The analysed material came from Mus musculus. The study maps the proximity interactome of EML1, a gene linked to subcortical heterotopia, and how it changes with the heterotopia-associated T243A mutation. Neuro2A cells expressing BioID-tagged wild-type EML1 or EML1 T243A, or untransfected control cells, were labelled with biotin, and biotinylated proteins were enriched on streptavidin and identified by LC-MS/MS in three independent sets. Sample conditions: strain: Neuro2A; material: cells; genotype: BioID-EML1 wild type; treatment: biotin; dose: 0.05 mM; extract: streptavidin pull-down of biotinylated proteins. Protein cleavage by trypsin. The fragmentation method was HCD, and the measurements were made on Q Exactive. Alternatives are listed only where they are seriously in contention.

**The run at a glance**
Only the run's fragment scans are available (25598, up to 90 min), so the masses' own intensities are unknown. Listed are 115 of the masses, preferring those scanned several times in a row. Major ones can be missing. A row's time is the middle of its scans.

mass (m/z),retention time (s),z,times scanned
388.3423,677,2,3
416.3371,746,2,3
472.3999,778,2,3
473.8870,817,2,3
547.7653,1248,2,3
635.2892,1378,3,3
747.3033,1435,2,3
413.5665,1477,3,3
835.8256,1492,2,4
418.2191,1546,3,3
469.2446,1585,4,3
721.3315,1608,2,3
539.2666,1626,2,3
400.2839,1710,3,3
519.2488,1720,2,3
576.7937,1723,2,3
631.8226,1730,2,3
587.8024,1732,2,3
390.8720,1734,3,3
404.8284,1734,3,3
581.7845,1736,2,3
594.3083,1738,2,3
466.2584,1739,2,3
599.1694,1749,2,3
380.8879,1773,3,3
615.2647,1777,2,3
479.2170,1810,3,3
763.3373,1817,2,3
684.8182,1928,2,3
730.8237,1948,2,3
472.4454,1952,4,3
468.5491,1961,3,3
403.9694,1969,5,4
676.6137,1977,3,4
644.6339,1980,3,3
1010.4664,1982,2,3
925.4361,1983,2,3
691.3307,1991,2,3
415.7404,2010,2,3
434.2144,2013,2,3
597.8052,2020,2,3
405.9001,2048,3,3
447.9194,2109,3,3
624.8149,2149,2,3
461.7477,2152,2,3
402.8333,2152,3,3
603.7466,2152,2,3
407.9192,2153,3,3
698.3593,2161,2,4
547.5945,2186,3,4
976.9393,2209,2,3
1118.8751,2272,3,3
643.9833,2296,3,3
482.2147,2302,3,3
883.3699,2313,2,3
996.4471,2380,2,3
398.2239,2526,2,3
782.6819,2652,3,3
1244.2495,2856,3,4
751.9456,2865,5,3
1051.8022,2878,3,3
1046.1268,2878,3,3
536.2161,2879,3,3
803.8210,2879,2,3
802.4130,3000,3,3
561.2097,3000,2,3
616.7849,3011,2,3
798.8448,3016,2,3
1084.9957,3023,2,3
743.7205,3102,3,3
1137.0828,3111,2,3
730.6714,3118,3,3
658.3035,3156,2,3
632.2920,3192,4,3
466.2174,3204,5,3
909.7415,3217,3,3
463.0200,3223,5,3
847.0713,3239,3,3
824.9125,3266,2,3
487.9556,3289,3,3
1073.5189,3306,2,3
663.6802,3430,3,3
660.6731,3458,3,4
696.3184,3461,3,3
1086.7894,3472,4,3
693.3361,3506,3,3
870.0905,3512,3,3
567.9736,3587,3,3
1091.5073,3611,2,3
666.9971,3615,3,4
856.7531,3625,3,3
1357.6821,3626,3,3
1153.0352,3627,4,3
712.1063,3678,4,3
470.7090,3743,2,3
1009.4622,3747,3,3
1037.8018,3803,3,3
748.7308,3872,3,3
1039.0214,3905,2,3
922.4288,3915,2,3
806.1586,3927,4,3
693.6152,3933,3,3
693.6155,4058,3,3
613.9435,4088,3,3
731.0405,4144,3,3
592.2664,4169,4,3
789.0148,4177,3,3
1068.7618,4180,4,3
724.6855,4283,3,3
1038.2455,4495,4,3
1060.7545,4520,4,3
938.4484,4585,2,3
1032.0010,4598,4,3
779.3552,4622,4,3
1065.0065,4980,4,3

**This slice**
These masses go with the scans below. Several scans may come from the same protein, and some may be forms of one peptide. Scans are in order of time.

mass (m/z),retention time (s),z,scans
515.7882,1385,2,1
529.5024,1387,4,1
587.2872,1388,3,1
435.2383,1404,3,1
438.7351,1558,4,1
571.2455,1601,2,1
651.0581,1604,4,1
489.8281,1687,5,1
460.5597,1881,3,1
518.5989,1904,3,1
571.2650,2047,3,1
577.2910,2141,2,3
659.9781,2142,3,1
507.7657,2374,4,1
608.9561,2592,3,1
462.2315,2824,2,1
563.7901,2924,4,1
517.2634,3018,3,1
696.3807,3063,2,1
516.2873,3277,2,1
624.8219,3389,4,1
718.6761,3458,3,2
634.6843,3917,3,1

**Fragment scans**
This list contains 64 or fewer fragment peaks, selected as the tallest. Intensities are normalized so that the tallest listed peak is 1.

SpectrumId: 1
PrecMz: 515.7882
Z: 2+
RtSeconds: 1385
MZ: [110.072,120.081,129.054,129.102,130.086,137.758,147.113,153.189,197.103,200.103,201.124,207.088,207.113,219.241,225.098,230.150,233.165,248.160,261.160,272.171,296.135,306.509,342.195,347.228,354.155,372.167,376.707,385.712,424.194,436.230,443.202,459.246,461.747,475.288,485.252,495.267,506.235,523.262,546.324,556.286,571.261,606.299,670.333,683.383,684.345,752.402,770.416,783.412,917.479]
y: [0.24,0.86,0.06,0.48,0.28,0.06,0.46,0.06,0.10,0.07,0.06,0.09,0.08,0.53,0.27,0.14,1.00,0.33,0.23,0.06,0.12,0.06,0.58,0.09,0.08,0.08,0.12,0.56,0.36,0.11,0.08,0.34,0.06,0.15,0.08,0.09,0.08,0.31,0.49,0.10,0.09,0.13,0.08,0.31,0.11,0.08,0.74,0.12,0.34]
Ranked matches: {"IFSHAQVTK": 0.99}
Assigned peaks: 233.165 is a_2+ | 120.081 is immonium F | 770.416 is y_7+ | 342.195 is y_6++ | 385.712 is y_7++ | 546.324 is y_5+ | 129.102 is y_1-H2O+ | 147.113 is y_1+ | 424.194 is int. SHAQ | 459.246 is y_8++ | 917.479 is y_8+ | 248.160 is y_2+ | 683.383 is y_6+ | 130.086 is y_1-NH3+ | 225.098 is int. SH | 110.072 is immonium H | 261.160 is b_2+ | 475.288 is y_4+ | 230.150 is y_2-H2O+ | 783.412 is b_7+ | 296.135 is int. SHA | 376.707 is y_7-H2O++ | 436.230 is int. HAQV | 684.345 is b_6+ | 197.103 is int. SH-CO | 556.286 is b_5+ | 347.228 is y_3+ | 207.088 is int. SH-H2O | 485.252 is b_4+ | 372.167 is int. FSH | 443.202 is int. FSHA | 354.155 is int. FSH-H2O | 752.402 is y_7-H2O+ | 200.103 is int. AQ | 201.124 is int. VT

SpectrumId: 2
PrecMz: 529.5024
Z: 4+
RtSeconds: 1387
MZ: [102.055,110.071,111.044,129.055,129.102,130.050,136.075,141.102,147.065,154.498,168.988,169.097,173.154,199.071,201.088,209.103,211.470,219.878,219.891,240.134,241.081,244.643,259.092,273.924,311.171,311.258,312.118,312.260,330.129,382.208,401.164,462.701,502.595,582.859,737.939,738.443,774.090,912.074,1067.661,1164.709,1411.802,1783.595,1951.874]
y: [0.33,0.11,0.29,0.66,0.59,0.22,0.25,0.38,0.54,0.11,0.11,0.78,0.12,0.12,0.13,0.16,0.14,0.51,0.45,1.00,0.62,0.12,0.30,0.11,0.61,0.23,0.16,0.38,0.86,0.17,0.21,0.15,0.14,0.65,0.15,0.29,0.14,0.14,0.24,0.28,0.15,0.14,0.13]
Ranked matches: not identified

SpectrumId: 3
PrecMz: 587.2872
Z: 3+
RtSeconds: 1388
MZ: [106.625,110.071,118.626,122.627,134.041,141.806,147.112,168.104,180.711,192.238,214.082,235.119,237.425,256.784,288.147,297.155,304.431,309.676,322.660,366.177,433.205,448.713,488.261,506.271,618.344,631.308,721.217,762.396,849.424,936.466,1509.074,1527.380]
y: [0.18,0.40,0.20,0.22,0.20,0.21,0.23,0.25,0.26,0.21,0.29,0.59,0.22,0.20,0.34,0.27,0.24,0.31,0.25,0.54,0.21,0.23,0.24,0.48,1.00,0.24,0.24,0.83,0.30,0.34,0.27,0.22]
Ranked matches: {"HPASLSSSGSSGSPSSSIK": 0.90}
Assigned peaks: 618.344 is y_6+ | 762.396 is y_8+ | 235.119 is b_2+ | 506.271 is b_5+ | 110.071 is immonium H | 288.147 is b_3-H2O+ | 936.466 is y_10+ | 309.676 is y_6++ | 849.424 is y_9+ | 297.155 is b_6++ | 488.261 is b_5-H2O+ | 147.112 is y_1+

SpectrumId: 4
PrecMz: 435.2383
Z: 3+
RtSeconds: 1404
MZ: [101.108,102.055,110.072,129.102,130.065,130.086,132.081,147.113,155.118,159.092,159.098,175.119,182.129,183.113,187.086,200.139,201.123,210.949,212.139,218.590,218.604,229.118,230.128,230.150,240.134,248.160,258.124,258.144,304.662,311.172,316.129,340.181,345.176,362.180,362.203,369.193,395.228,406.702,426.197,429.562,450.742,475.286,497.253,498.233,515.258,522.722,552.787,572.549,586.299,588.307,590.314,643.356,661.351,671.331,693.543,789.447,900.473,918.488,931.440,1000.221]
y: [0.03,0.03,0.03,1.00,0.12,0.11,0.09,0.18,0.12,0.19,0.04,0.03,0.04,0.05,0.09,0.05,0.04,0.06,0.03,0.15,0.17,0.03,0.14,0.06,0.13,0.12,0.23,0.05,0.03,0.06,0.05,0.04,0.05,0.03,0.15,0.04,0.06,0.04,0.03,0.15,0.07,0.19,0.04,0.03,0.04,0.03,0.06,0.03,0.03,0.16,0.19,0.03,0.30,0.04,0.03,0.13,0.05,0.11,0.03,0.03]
Ranked matches: {"KAWEKADINTK": 0.99}
Assigned peaks: 129.102 is y_1-H2O+ | 661.351 is y_6+ | 258.124 is int. AW | 159.092 is immonium W | 475.286 is y_4+ | 590.314 is y_5+ | 147.113 is y_1+ | 588.307 is y_10++ | 362.203 is y_3+ | 429.562 is parent-NH3+++ | 230.128 is int. AW-CO | 240.134 is int. EK-H2O | 789.447 is y_7+ | 248.160 is y_2+ | 130.086 is y_1-NH3+ | 918.488 is y_8+ | 450.742 is y_8-H2O++ | 395.228 is y_7++ | 552.787 is y_9++ | 230.150 is y_2-H2O+ | 345.176 is y_3-NH3+ | 183.113 is b_2-NH3+ | 316.129 is int. WE | 900.473 is y_8-H2O+ | 258.144 is int. EK | 200.139 is b_2+ | 406.702 is b_7-NH3++ | 515.258 is b_4+ | 497.253 is b_4-H2O+ | 369.193 is b_3-NH3+ | 201.123 is int. DI-CO | 182.129 is b_2-H2O+ | 102.055 is immonium E | 101.108 is a_1+ | 498.233 is b_4-NH3+ | 229.118 is int. DI | 643.356 is b_5+

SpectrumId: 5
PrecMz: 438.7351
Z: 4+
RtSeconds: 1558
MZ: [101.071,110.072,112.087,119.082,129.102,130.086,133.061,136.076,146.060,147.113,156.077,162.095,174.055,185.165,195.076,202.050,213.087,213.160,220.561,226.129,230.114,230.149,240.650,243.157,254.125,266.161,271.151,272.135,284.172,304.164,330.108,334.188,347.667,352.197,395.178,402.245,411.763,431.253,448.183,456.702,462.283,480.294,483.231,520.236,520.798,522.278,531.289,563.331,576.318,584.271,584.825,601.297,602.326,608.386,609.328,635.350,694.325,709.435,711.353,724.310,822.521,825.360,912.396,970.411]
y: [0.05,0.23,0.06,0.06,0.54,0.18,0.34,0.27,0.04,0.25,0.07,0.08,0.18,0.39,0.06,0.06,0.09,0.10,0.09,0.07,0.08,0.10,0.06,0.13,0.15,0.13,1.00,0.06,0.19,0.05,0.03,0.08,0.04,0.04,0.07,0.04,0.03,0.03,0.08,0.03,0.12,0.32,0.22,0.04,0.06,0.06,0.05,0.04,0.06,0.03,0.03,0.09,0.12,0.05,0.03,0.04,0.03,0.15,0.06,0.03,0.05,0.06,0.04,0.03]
Ranked matches: {"RNPDTQW[Dioxidation]ITKPVHK": 0.90}
Assigned peaks: 271.151 is b_2+ | 129.102 is y_1-H2O+ | 480.294 is y_4+ | 147.113 is y_1+ | 110.072 is immonium H | 483.231 is b_4+ | 284.172 is y_2+ | 130.086 is y_1-NH3+ | 254.125 is b_2-NH3+ | 709.435 is y_6+ | 243.157 is a_2+ | 266.161 is y_2-H2O+ | 462.283 is y_4-H2O+ | 230.149 is int. TK | 213.087 is int. PD | 448.183 is int. TQW[Dioxidation] | 230.114 is int. TQ | 334.188 is int. PVH | 240.650 is y_4++ | 520.798 is y_8++ | 576.318 is y_9-NH3++ | 112.087 is immonium R-NH3 | 608.386 is y_5+ | 822.521 is y_7+ | 101.071 is immonium Q | 635.350 is y_10++ | 347.667 is b_6-H2O++ | 912.396 is b_7-H2O+ | 694.325 is b_6-H2O+ | 456.702 is b_7-H2O++ | 411.763 is y_7++ | 584.825 is y_9++

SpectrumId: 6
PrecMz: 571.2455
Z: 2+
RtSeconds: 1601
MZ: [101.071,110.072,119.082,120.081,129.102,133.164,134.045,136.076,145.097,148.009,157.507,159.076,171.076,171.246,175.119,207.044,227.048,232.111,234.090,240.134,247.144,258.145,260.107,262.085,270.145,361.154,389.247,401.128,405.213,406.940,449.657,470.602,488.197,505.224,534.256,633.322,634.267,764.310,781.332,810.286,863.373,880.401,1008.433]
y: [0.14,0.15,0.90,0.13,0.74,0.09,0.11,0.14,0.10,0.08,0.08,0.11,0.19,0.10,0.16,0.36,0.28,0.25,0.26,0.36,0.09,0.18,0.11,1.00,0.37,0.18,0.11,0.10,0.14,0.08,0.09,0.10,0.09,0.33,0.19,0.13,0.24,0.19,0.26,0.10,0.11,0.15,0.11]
Ranked matches: {"TC[Carbamidomethyl]VFEKEND": 0.99}
Assigned peaks: 262.085 is b_2+ | 505.224 is y_4+ | 234.090 is a_2+ | 781.332 is y_6+ | 634.267 is y_5+ | 764.310 is y_6-NH3+ | 534.256 is int. FEKE | 361.154 is b_3+ | 880.401 is y_7+ | 405.213 is int. FEK | 120.081 is immonium F | 134.045 is y_1+ | 863.373 is y_7-NH3+ | 1008.433 is b_8+ | 488.197 is y_4-NH3+

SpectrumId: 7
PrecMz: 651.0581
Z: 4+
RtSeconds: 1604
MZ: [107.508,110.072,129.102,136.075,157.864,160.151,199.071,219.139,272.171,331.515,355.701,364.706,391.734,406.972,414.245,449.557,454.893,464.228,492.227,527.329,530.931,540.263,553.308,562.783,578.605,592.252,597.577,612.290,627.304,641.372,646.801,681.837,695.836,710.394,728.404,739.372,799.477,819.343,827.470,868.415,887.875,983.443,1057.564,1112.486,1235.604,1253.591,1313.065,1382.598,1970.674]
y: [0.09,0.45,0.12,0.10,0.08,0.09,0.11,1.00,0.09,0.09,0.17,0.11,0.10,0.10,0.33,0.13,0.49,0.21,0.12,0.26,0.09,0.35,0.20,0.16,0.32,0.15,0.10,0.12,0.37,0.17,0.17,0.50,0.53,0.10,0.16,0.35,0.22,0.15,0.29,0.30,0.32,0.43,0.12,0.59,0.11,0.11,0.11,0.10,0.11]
Ranked matches: {"RVSALNSVHC[Carbamidomethyl]EHVEDEGESRYK": 0.99}
Assigned peaks: 1112.486 is y_9+ | 695.836 is b_12++ | 110.072 is immonium H | 983.443 is y_8+ | 627.304 is b_11++ | 540.263 is b_14+++ | 739.372 is y_6+ | 414.245 is b_4+ | 578.605 is b_15+++ | 887.875 is y_14++ | 868.415 is y_7+ | 827.470 is b_8+ | 527.329 is b_5+ | 799.477 is a_8+ | 464.228 is b_12+++ | 553.308 is y_4+ | 355.701 is b_7-H2O++ | 641.372 is b_6+ | 646.801 is parent-NH3++++ | 562.783 is b_10++ | 728.404 is b_7+ | 819.343 is y_13++ | 592.252 is y_14+++ | 492.227 is y_8++ | 129.102 is y_1-H2O+ | 364.706 is b_7++ | 1235.604 is b_11-H2O+ | 136.075 is immonium Y | 710.394 is b_7-H2O+

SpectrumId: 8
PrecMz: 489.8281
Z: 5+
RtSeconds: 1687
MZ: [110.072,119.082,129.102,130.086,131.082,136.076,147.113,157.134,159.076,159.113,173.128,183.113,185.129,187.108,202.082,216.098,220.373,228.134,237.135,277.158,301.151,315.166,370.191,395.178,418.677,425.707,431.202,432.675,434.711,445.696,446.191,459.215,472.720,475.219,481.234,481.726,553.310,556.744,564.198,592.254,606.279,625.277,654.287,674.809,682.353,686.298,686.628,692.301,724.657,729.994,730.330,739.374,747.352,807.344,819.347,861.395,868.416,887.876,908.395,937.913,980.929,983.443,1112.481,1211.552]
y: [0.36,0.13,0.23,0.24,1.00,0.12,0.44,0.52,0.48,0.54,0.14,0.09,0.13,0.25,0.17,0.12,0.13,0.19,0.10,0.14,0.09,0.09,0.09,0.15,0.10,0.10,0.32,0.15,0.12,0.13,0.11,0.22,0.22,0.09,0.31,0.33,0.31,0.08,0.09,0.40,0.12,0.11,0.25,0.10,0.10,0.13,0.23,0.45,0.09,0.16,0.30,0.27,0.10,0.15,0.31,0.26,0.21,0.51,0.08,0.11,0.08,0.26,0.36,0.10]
Relative to scan 7, this peptide measures about 156.10 Da lighter. Recurring here: scan 7's y_4+, y_6+, y_7+, y_8+, y_9+, y_13++, y_14++ and y_14+++.
Ranked matches: {"VSALNSVHC[Carbamidomethyl]EHVEDEGESRYK": 0.99}
Assigned peaks: 131.082 is int. SA-CO | 159.113 is a_2+ | 157.134 is int. AL-CO | 887.876 is y_14++ | 159.076 is int. SA | 692.301 is y_17+++ | 147.113 is y_1+ | 592.254 is y_14+++ | 1112.481 is y_9+ | 110.072 is immonium H | 553.310 is y_4+ | 819.347 is y_13++ | 730.330 is y_12-H2O++ | 739.374 is y_6+ | 983.443 is y_8+ | 654.287 is y_16+++ | 187.108 is b_2+ | 130.086 is y_1-NH3+ | 129.102 is y_1-H2O+ | 868.416 is y_7+ | 228.134 is int. LN | 202.082 is int. NS | 729.994 is y_18+++ | 277.158 is y_4++ | 185.129 is int. AL | 606.279 is y_10++ | 434.711 is y_7++ | 136.076 is immonium Y | 625.277 is y_15+++ | 674.809 is y_11++ | 682.353 is y_5+ | 425.707 is y_7-H2O++ | 237.135 is int. VH | 1211.552 is y_10+ | 370.191 is y_6++ | 315.166 is int. LNS | 564.198 is int. HC[Carbamidomethyl]EH | 301.151 is int. NSV | 980.929 is y_16++ | 556.744 is y_9++

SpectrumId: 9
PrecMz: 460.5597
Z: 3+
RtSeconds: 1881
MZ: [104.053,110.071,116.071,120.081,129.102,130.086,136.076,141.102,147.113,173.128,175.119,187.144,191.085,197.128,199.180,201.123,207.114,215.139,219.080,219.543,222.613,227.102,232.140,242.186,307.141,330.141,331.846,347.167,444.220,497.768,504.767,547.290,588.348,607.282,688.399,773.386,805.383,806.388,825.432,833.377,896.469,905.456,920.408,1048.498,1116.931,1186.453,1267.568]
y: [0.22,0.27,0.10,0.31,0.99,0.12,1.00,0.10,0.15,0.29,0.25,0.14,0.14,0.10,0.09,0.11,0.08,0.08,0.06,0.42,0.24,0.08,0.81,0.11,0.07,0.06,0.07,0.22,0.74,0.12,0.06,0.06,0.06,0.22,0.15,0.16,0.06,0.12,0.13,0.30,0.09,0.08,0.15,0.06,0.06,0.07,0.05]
Ranked matches: {"MSLKSPEYPDGR": 0.99}
Assigned peaks: 136.076 is immonium Y | 232.140 is y_2+ | 444.220 is y_4+ | 833.377 is y_7+ | 173.128 is int. SL-CO | 175.119 is y_1+ | 222.613 is y_4++ | 347.167 is y_3+ | 104.053 is immonium M | 607.282 is y_5+ | 773.386 is b_7+ | 920.408 is y_8+ | 191.085 is a_2+ | 201.123 is int. SL | 242.186 is int. LK | 227.102 is int. PE | 547.290 is b_5+ | 330.141 is y_3-NH3+ | 1048.498 is y_9+ | 219.080 is b_2+

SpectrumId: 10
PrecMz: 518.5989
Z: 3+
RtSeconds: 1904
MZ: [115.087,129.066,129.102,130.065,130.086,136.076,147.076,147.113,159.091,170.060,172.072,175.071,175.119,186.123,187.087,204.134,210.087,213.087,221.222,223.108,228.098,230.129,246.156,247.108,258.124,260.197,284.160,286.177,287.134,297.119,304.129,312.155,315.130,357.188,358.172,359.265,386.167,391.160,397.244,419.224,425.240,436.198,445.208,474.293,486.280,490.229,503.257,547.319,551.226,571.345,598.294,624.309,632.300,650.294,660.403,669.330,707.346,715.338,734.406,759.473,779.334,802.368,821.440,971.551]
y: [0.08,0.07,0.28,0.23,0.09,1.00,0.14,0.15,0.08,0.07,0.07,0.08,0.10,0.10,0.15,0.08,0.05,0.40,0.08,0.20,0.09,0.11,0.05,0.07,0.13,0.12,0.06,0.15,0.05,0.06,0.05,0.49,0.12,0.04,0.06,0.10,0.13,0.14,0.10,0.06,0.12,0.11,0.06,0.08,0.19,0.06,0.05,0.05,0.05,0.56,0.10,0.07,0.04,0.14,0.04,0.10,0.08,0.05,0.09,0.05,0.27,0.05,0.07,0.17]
Ranked matches: {"GNTKSSGTSYPDVLK": 0.99}
Assigned peaks: 136.076 is immonium Y | 571.345 is y_5+ | 312.155 is int. PDV | 129.102 is y_1-H2O+ | 147.113 is y_1+ | 286.177 is y_5++ | 260.197 is y_2+ | 425.240 is int. PDVL | 359.265 is y_3+ | 734.406 is y_6+ | 130.086 is y_1-NH3+ | 474.293 is y_4+ | 821.440 is y_7+ | 172.072 is b_2+ | 358.172 is b_8-H2O++ | 802.368 is b_9-H2O+ | 715.338 is b_8-H2O+ | 632.300 is b_7+

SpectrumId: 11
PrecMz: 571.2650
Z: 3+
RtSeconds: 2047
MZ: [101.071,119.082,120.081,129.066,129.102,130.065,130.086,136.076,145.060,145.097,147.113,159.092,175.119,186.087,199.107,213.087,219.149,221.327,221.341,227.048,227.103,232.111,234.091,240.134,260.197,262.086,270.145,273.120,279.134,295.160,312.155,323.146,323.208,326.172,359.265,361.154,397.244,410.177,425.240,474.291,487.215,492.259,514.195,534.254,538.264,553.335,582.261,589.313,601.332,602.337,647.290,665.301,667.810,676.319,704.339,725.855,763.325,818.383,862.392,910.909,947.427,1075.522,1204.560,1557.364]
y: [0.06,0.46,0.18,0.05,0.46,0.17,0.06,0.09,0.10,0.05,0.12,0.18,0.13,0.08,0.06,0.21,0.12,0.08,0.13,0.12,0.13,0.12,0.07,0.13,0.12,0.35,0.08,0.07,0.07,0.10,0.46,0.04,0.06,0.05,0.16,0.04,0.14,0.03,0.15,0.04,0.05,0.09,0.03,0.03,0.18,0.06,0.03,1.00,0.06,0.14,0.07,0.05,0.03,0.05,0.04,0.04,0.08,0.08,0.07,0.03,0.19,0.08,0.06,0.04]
Against scan 6, the neutral mass is about 570.30 Da heavier. Recurring here: scan 6's b_2+ and b_3+. Shifted by that mass: that scan's y_1+ to 704.339 (y_6+ here), y_4+ to 1075.522 (y_9+ here), y_5+ to 1204.560 (y_10+ here).
Ranked matches: {"TC[Carbamidomethyl]VFEKENDPSVMR": 0.99}
Assigned peaks: 589.313 is y_5+ | 262.086 is b_2+ | 947.427 is y_8+ | 538.264 is y_9++ | 120.081 is immonium F | 175.119 is y_1+ | 295.160 is y_5++ | 492.259 is y_4+ | 1075.522 is y_9+ | 818.383 is y_7+ | 234.091 is a_2+ | 1204.560 is y_10+ | 487.215 is int. KEND | 676.319 is y_11++ | 704.339 is y_6+ | 725.855 is y_12++ | 361.154 is b_3+ | 667.810 is y_11-NH3++ | 534.254 is int. FEKE

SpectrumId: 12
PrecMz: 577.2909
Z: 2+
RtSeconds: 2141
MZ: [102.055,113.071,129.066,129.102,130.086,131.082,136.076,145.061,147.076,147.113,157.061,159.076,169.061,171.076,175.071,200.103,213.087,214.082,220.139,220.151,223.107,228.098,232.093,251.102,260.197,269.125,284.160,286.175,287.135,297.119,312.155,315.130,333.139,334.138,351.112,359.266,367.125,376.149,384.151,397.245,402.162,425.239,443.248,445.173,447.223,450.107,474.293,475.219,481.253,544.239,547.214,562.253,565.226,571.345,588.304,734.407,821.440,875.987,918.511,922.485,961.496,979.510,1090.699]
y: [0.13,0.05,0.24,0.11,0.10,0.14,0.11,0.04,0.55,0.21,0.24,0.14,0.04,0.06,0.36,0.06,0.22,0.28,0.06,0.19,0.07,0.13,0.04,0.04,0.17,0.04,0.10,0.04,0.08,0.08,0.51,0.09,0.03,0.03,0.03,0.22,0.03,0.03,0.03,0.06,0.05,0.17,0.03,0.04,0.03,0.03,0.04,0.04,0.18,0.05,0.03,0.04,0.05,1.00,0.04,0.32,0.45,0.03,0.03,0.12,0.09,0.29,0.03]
Against scan 10, this peptide measures about 400.21 Da lighter. Recurring here: scan 10's y_1+, y_2+, y_3+, y_4+, y_5+, y_5++, y_6+ and y_7+. Shifted by that mass: scan 10's b_7+ to 232.093 (b_3+ here).
Ranked matches: {"SSGTSYPDVLK": 0.99}
Assigned peaks: 571.345 is y_5+ | 147.076 is a_2+ | 312.155 is int. PDV | 821.440 is y_7+ | 175.071 is b_2+ | 734.407 is y_6+ | 979.510 is y_9+ | 214.082 is b_3-H2O+ | 157.061 is b_2-H2O+ | 213.087 is int. PD | 359.266 is y_3+ | 147.113 is y_1+ | 481.253 is y_9-H2O++ | 425.239 is int. PDVL | 260.197 is y_2+ | 131.082 is int. GT-CO | 159.076 is int. GT | 922.485 is y_8+ | 136.076 is immonium Y | 129.102 is y_1-H2O+ | 130.086 is y_1-NH3+ | 315.130 is b_4-H2O+ | 961.496 is y_9-H2O+ | 223.107 is int. SY-CO | 565.226 is b_6-H2O+ | 402.162 is b_5-H2O+ | 251.102 is int. SY | 145.061 is int. SG | 232.093 is b_3+ | 475.219 is int. YPDV | 474.293 is y_4+ | 286.175 is y_5++ | 333.139 is b_4+ | 376.149 is int. YPD

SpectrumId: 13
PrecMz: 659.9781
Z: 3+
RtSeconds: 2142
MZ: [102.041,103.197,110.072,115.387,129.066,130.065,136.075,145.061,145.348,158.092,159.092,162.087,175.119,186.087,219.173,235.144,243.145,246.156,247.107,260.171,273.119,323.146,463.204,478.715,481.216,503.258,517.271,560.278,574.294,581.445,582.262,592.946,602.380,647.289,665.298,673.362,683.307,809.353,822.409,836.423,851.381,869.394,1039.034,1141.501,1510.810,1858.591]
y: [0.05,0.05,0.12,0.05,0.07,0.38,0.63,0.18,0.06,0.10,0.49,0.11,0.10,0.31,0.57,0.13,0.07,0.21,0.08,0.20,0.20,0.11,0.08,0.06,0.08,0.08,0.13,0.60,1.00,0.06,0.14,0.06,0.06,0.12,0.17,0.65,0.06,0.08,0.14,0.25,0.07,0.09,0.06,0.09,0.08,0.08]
Ranked matches: no reliable match

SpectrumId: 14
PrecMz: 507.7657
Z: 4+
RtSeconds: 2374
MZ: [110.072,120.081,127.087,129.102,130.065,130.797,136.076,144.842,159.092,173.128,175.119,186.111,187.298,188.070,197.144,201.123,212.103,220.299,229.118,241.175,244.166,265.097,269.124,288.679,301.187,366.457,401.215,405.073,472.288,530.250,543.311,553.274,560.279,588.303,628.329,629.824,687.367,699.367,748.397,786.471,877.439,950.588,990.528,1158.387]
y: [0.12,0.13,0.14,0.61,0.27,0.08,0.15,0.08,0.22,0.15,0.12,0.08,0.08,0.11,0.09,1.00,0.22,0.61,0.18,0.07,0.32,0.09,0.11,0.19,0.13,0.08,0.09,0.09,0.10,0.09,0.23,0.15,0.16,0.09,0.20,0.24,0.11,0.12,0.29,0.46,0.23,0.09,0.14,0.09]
Ranked matches: {"VKGDLDAAGPNLEGDFKGPK": 0.99}
Assigned peaks: 129.102 is y_1-H2O+ | 244.166 is y_2+ | 748.397 is y_7+ | 629.824 is y_12++ | 877.439 is y_8+ | 628.329 is b_6+ | 288.679 is y_5++ | 990.528 is y_9+ | 120.081 is immonium F | 301.187 is y_3+ | 699.367 is b_7+ | 269.124 is int. GPN | 401.215 is y_11+++

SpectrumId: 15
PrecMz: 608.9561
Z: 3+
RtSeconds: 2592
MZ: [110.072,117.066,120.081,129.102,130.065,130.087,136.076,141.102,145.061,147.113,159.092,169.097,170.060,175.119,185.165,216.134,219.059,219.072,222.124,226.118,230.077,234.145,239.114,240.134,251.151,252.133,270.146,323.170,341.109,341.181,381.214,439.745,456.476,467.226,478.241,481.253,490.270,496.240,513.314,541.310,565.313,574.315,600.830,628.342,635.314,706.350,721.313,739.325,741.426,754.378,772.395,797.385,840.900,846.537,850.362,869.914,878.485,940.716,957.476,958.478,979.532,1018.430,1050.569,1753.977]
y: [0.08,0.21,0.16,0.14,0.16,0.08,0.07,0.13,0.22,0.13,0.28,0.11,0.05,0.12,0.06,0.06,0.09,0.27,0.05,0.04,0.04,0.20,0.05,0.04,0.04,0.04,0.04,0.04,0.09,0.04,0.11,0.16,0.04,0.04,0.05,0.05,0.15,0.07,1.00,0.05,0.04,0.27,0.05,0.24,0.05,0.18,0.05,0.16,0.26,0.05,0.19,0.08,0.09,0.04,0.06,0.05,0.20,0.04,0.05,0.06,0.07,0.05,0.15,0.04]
Ranked matches: {"SGSGLRVDWQENDFSK": 0.99}
Assigned peaks: 159.092 is immonium W | 145.061 is b_2+ | 117.066 is a_2+ | 234.145 is y_2+ | 772.395 is b_8+ | 739.325 is y_6+ | 120.081 is immonium F | 129.102 is y_1-H2O+ | 147.113 is y_1+ | 381.214 is y_3+ | 840.900 is y_14++ | 797.385 is y_13++ | 130.087 is y_1-NH3+ | 496.240 is y_4+ | 216.134 is y_2-H2O+ | 850.362 is y_7-NH3+ | 958.478 is b_9+ | 721.313 is y_6-H2O+ | 754.378 is b_8-H2O+

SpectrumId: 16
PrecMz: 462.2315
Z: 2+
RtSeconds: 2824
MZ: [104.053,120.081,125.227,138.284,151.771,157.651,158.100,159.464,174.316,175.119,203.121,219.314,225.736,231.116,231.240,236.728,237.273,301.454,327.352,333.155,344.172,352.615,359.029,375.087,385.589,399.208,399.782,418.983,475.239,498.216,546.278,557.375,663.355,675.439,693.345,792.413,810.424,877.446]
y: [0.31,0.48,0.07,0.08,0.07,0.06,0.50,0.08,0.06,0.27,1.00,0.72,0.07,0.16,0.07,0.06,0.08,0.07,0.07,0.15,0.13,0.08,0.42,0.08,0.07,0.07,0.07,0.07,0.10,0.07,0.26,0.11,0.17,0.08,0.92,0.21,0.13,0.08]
Ranked matches: {"MVFANWR": 0.99}
Assigned peaks: 203.121 is a_2+ | 693.345 is y_5+ | 120.081 is immonium F | 104.053 is immonium M | 175.119 is y_1+ | 546.278 is y_4+ | 792.413 is y_6+ | 231.116 is b_2+ | 333.155 is int. FAN | 344.172 is y_2-NH3+ | 475.239 is y_3+

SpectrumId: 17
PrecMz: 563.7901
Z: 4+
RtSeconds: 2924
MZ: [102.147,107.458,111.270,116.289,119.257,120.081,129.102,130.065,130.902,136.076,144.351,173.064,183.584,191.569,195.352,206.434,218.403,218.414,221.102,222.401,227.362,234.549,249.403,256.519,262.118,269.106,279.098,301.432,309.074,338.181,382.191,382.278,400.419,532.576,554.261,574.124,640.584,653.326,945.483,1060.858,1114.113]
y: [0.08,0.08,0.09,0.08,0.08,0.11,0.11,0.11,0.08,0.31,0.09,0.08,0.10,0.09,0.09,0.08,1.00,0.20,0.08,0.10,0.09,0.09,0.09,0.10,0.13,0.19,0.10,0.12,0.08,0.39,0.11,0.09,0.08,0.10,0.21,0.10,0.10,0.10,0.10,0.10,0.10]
Ranked matches: {"MHLYLGAAKVEVGTEVTDYR": 0.90}
Assigned peaks: 338.181 is y_2+ | 136.076 is immonium Y | 554.261 is y_4+ | 269.106 is b_2+ | 382.191 is b_3+ | 653.326 is y_5+

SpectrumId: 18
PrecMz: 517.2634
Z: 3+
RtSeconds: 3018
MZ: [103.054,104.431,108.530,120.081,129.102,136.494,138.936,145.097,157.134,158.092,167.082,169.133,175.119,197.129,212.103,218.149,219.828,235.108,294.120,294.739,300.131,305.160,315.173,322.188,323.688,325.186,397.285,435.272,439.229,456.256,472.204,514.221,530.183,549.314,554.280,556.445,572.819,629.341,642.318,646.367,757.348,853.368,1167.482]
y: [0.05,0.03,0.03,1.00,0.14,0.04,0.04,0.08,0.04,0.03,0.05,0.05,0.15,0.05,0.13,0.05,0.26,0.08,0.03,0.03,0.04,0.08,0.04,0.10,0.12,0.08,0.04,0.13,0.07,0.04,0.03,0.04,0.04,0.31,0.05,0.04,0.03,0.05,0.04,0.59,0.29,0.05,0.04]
Ranked matches: {"KVNNADDFPNLFR": 0.99}
Assigned peaks: 120.081 is immonium F | 646.367 is y_5+ | 549.314 is y_4+ | 757.348 is b_7+ | 175.119 is y_1+ | 435.272 is y_3+ | 212.103 is int. PN | 323.688 is y_5++ | 322.188 is y_2+ | 305.160 is y_2-NH3+ | 325.186 is b_3-NH3+ | 439.229 is b_4-NH3+ | 629.341 is y_5-NH3+ | 642.318 is b_6+ | 315.173 is y_5-NH3++ | 456.256 is b_4+ | 300.131 is int. NNA | 158.092 is y_1-NH3+

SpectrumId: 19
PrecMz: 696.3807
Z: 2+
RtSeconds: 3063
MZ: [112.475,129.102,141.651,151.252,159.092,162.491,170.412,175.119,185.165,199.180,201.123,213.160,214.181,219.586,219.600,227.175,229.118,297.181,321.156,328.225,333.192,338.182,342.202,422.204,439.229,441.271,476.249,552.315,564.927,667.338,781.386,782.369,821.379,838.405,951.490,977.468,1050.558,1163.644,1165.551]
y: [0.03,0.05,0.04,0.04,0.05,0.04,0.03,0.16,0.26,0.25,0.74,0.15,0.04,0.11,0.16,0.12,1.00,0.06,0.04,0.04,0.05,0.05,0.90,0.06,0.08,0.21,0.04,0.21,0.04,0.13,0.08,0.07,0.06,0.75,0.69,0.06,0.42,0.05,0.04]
Ranked matches: {"DIIVIGNDITYR": 0.99}
Assigned peaks: 229.118 is b_2+ | 342.202 is b_3+ | 838.405 is y_7+ | 201.123 is a_2+ | 951.490 is y_8+ | 1050.558 is y_9+ | 185.165 is int. IV-CO | 199.180 is int. II-CO | 552.315 is y_4+ | 441.271 is b_4+ | 175.119 is y_1+ | 213.160 is int. IV | 667.338 is y_5+ | 227.175 is int. II | 439.229 is y_3+ | 781.386 is y_6+ | 422.204 is y_3-NH3+ | 821.379 is y_7-NH3+ | 338.182 is y_2+ | 1163.644 is y_10+ | 476.249 is y_8++ | 321.156 is y_2-NH3+

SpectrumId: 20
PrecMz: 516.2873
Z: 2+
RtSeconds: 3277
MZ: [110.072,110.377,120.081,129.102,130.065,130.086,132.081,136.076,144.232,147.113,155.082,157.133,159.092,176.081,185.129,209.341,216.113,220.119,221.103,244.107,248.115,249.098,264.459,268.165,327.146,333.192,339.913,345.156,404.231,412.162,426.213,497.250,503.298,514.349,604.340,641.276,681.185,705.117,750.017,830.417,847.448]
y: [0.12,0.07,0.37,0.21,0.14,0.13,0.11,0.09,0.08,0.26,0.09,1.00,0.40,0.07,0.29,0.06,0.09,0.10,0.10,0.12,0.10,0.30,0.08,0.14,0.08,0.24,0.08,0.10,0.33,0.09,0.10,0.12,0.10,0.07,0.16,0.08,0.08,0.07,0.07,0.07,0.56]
Ranked matches: {"ALGWTVAWK": 0.99}
Assigned peaks: 157.133 is a_2+ | 847.448 is y_7+ | 159.092 is immonium W | 404.231 is y_3+ | 185.129 is b_2+ | 147.113 is y_1+ | 333.192 is y_2+ | 129.102 is y_1-H2O+ | 604.340 is y_5+ | 130.086 is y_1-NH3+ | 244.107 is int. GW | 345.156 is int. GWT | 503.298 is y_4+ | 216.113 is int. GW-CO | 327.146 is int. GWT-H2O | 830.417 is y_7-NH3+

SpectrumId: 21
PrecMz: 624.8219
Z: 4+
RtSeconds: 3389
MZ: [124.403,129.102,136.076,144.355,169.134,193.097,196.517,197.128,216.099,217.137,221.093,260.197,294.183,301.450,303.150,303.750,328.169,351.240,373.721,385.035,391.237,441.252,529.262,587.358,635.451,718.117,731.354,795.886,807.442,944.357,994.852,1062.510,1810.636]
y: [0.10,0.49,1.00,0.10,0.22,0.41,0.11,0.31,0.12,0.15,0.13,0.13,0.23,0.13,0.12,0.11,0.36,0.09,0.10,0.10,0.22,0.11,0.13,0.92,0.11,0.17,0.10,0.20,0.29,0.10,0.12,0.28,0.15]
Ranked matches: {"GYVKDVDDGLKAAEEVGYPVMIK": 0.90}
Assigned peaks: 136.076 is immonium Y | 587.358 is y_5+ | 129.102 is y_1-H2O+ | 193.097 is a_2+ | 328.169 is int. PVM | 197.128 is int. PV | 807.442 is y_7+ | 1062.510 is b_10+ | 294.183 is y_5++ | 169.134 is int. PV-CO | 391.237 is y_3+ | 795.886 is b_15++ | 221.093 is b_2+ | 260.197 is y_2+ | 441.252 is int. PVMI

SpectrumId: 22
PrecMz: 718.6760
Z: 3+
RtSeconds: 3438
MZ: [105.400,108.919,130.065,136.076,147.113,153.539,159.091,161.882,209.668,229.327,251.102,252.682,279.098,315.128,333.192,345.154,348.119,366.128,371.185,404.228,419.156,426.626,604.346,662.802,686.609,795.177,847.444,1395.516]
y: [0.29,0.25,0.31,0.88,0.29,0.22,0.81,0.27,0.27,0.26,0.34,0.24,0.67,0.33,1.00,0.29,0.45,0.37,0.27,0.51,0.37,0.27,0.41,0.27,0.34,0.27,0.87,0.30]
Compared with scan 20, this peptide measures about 1122.45 Da heavier. The peaks in common include that scan's y_1+, y_2+, y_3+, y_5+ and y_7+.
Ranked matches: {"YDSAPATDGSGTALGWTVAWK": 0.90}
Assigned peaks: 333.192 is y_2+ | 136.076 is immonium Y | 847.444 is y_7+ | 159.091 is immonium W | 279.098 is b_2+ | 404.228 is y_3+ | 348.119 is b_3-H2O+ | 604.346 is y_5+ | 419.156 is b_4-H2O+ | 366.128 is b_3+ | 251.102 is a_2+ | 345.154 is int. GWT | 147.113 is y_1+

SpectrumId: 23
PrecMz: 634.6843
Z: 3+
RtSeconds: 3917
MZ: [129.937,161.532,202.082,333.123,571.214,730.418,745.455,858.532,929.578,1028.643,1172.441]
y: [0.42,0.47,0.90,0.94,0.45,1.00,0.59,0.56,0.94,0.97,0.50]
Ranked matches: {"EEAISNMVVALKELSIR": 0.90}
Assigned peaks: 730.418 is y_13++ | 1028.643 is y_9+ | 333.123 is int. SNM | 929.578 is y_8+ | 202.082 is int. SN | 745.455 is y_6+ | 858.532 is y_7+

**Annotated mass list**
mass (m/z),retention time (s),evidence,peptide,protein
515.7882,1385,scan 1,IFSHAQVTK,Acaca
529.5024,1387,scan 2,no label,-
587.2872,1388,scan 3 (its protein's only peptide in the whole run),HPASLSSSGSSGSPSSSIK,Tanc1 (rests on one peptide)
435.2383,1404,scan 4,KAWEKADINTK,Rpl14
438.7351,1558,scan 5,RNPDTQW[Dioxidation]ITKPVHK,Rpl15
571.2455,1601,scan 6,TC[Carbamidomethyl]VFEKEND,Acaca (or a close relative)
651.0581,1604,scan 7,RVSALNSVHC[Carbamidomethyl]EHVEDEGESRYK,Acaca
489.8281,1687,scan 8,VSALNSVHC[Carbamidomethyl]EHVEDEGESRYK,Acaca
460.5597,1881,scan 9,MSLKSPEYPDGR,Acaca
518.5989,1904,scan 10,GNTKSSGTSYPDVLK,"PRSS1 of Bos taurus, a contaminant"
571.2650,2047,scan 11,TC[Carbamidomethyl]VFEKENDPSVMR,Acaca
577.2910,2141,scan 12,SSGTSYPDVLK,"PRSS1 of Bos taurus, a contaminant"
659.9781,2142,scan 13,no label,-
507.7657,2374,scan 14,VKGDLDAAGPNLEGDFKGPK,Ahnak
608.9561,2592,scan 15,SGSGLRVDWQENDFSK,Acaca
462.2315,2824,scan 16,MVFANWR,Acaca
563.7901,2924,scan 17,MHLYLGAAKVEVGTEVTDYR,Acaca
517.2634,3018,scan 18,KVNNADDFPNLFR,Acaca
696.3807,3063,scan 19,DIIVIGNDITYR,Acaca
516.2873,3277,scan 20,ALGWTVAWK,"Streptavidin (P22629) of Streptomyces avidinii, a contaminant"
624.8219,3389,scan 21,GYVKDVDDGLKAAEEVGYPVMIK,Acaca
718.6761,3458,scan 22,YDSAPATDGSGTALGWTVAWK,"Streptavidin (P22629) of Streptomyces avidinii, a contaminant"
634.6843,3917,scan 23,EEAISNMVVALKELSIR,Acaca (or a close relative)

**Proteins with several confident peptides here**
- Scans 1, 6, 7, 8, 9, 11, 15, 16, 17, 18, 19, 21 and 23: 13 peptides of Acetyl-CoA carboxylase 1 (Acaca, Q5SWU9). These scans cover residues 260-275, 288-310, 322-334, 567-583, 741-754, 1027-1035, 1400-1419, 1663-1686, 1759-1780 and 2040-2046 of its 2345 residues. 2 of the peptides could also come from a close relative.
- Scans 10 and 12: 2 peptides of Serine protease 1 (PRSS1, P00760, Bos taurus), a common contaminant. These scans cover residues 145-159 of its 246 residues.
- Scans 20 and 22: 2 peptides of Streptavidin (P22629, Streptomyces avidinii), a common contaminant. These scans cover residues 84-104 of its 183 residues.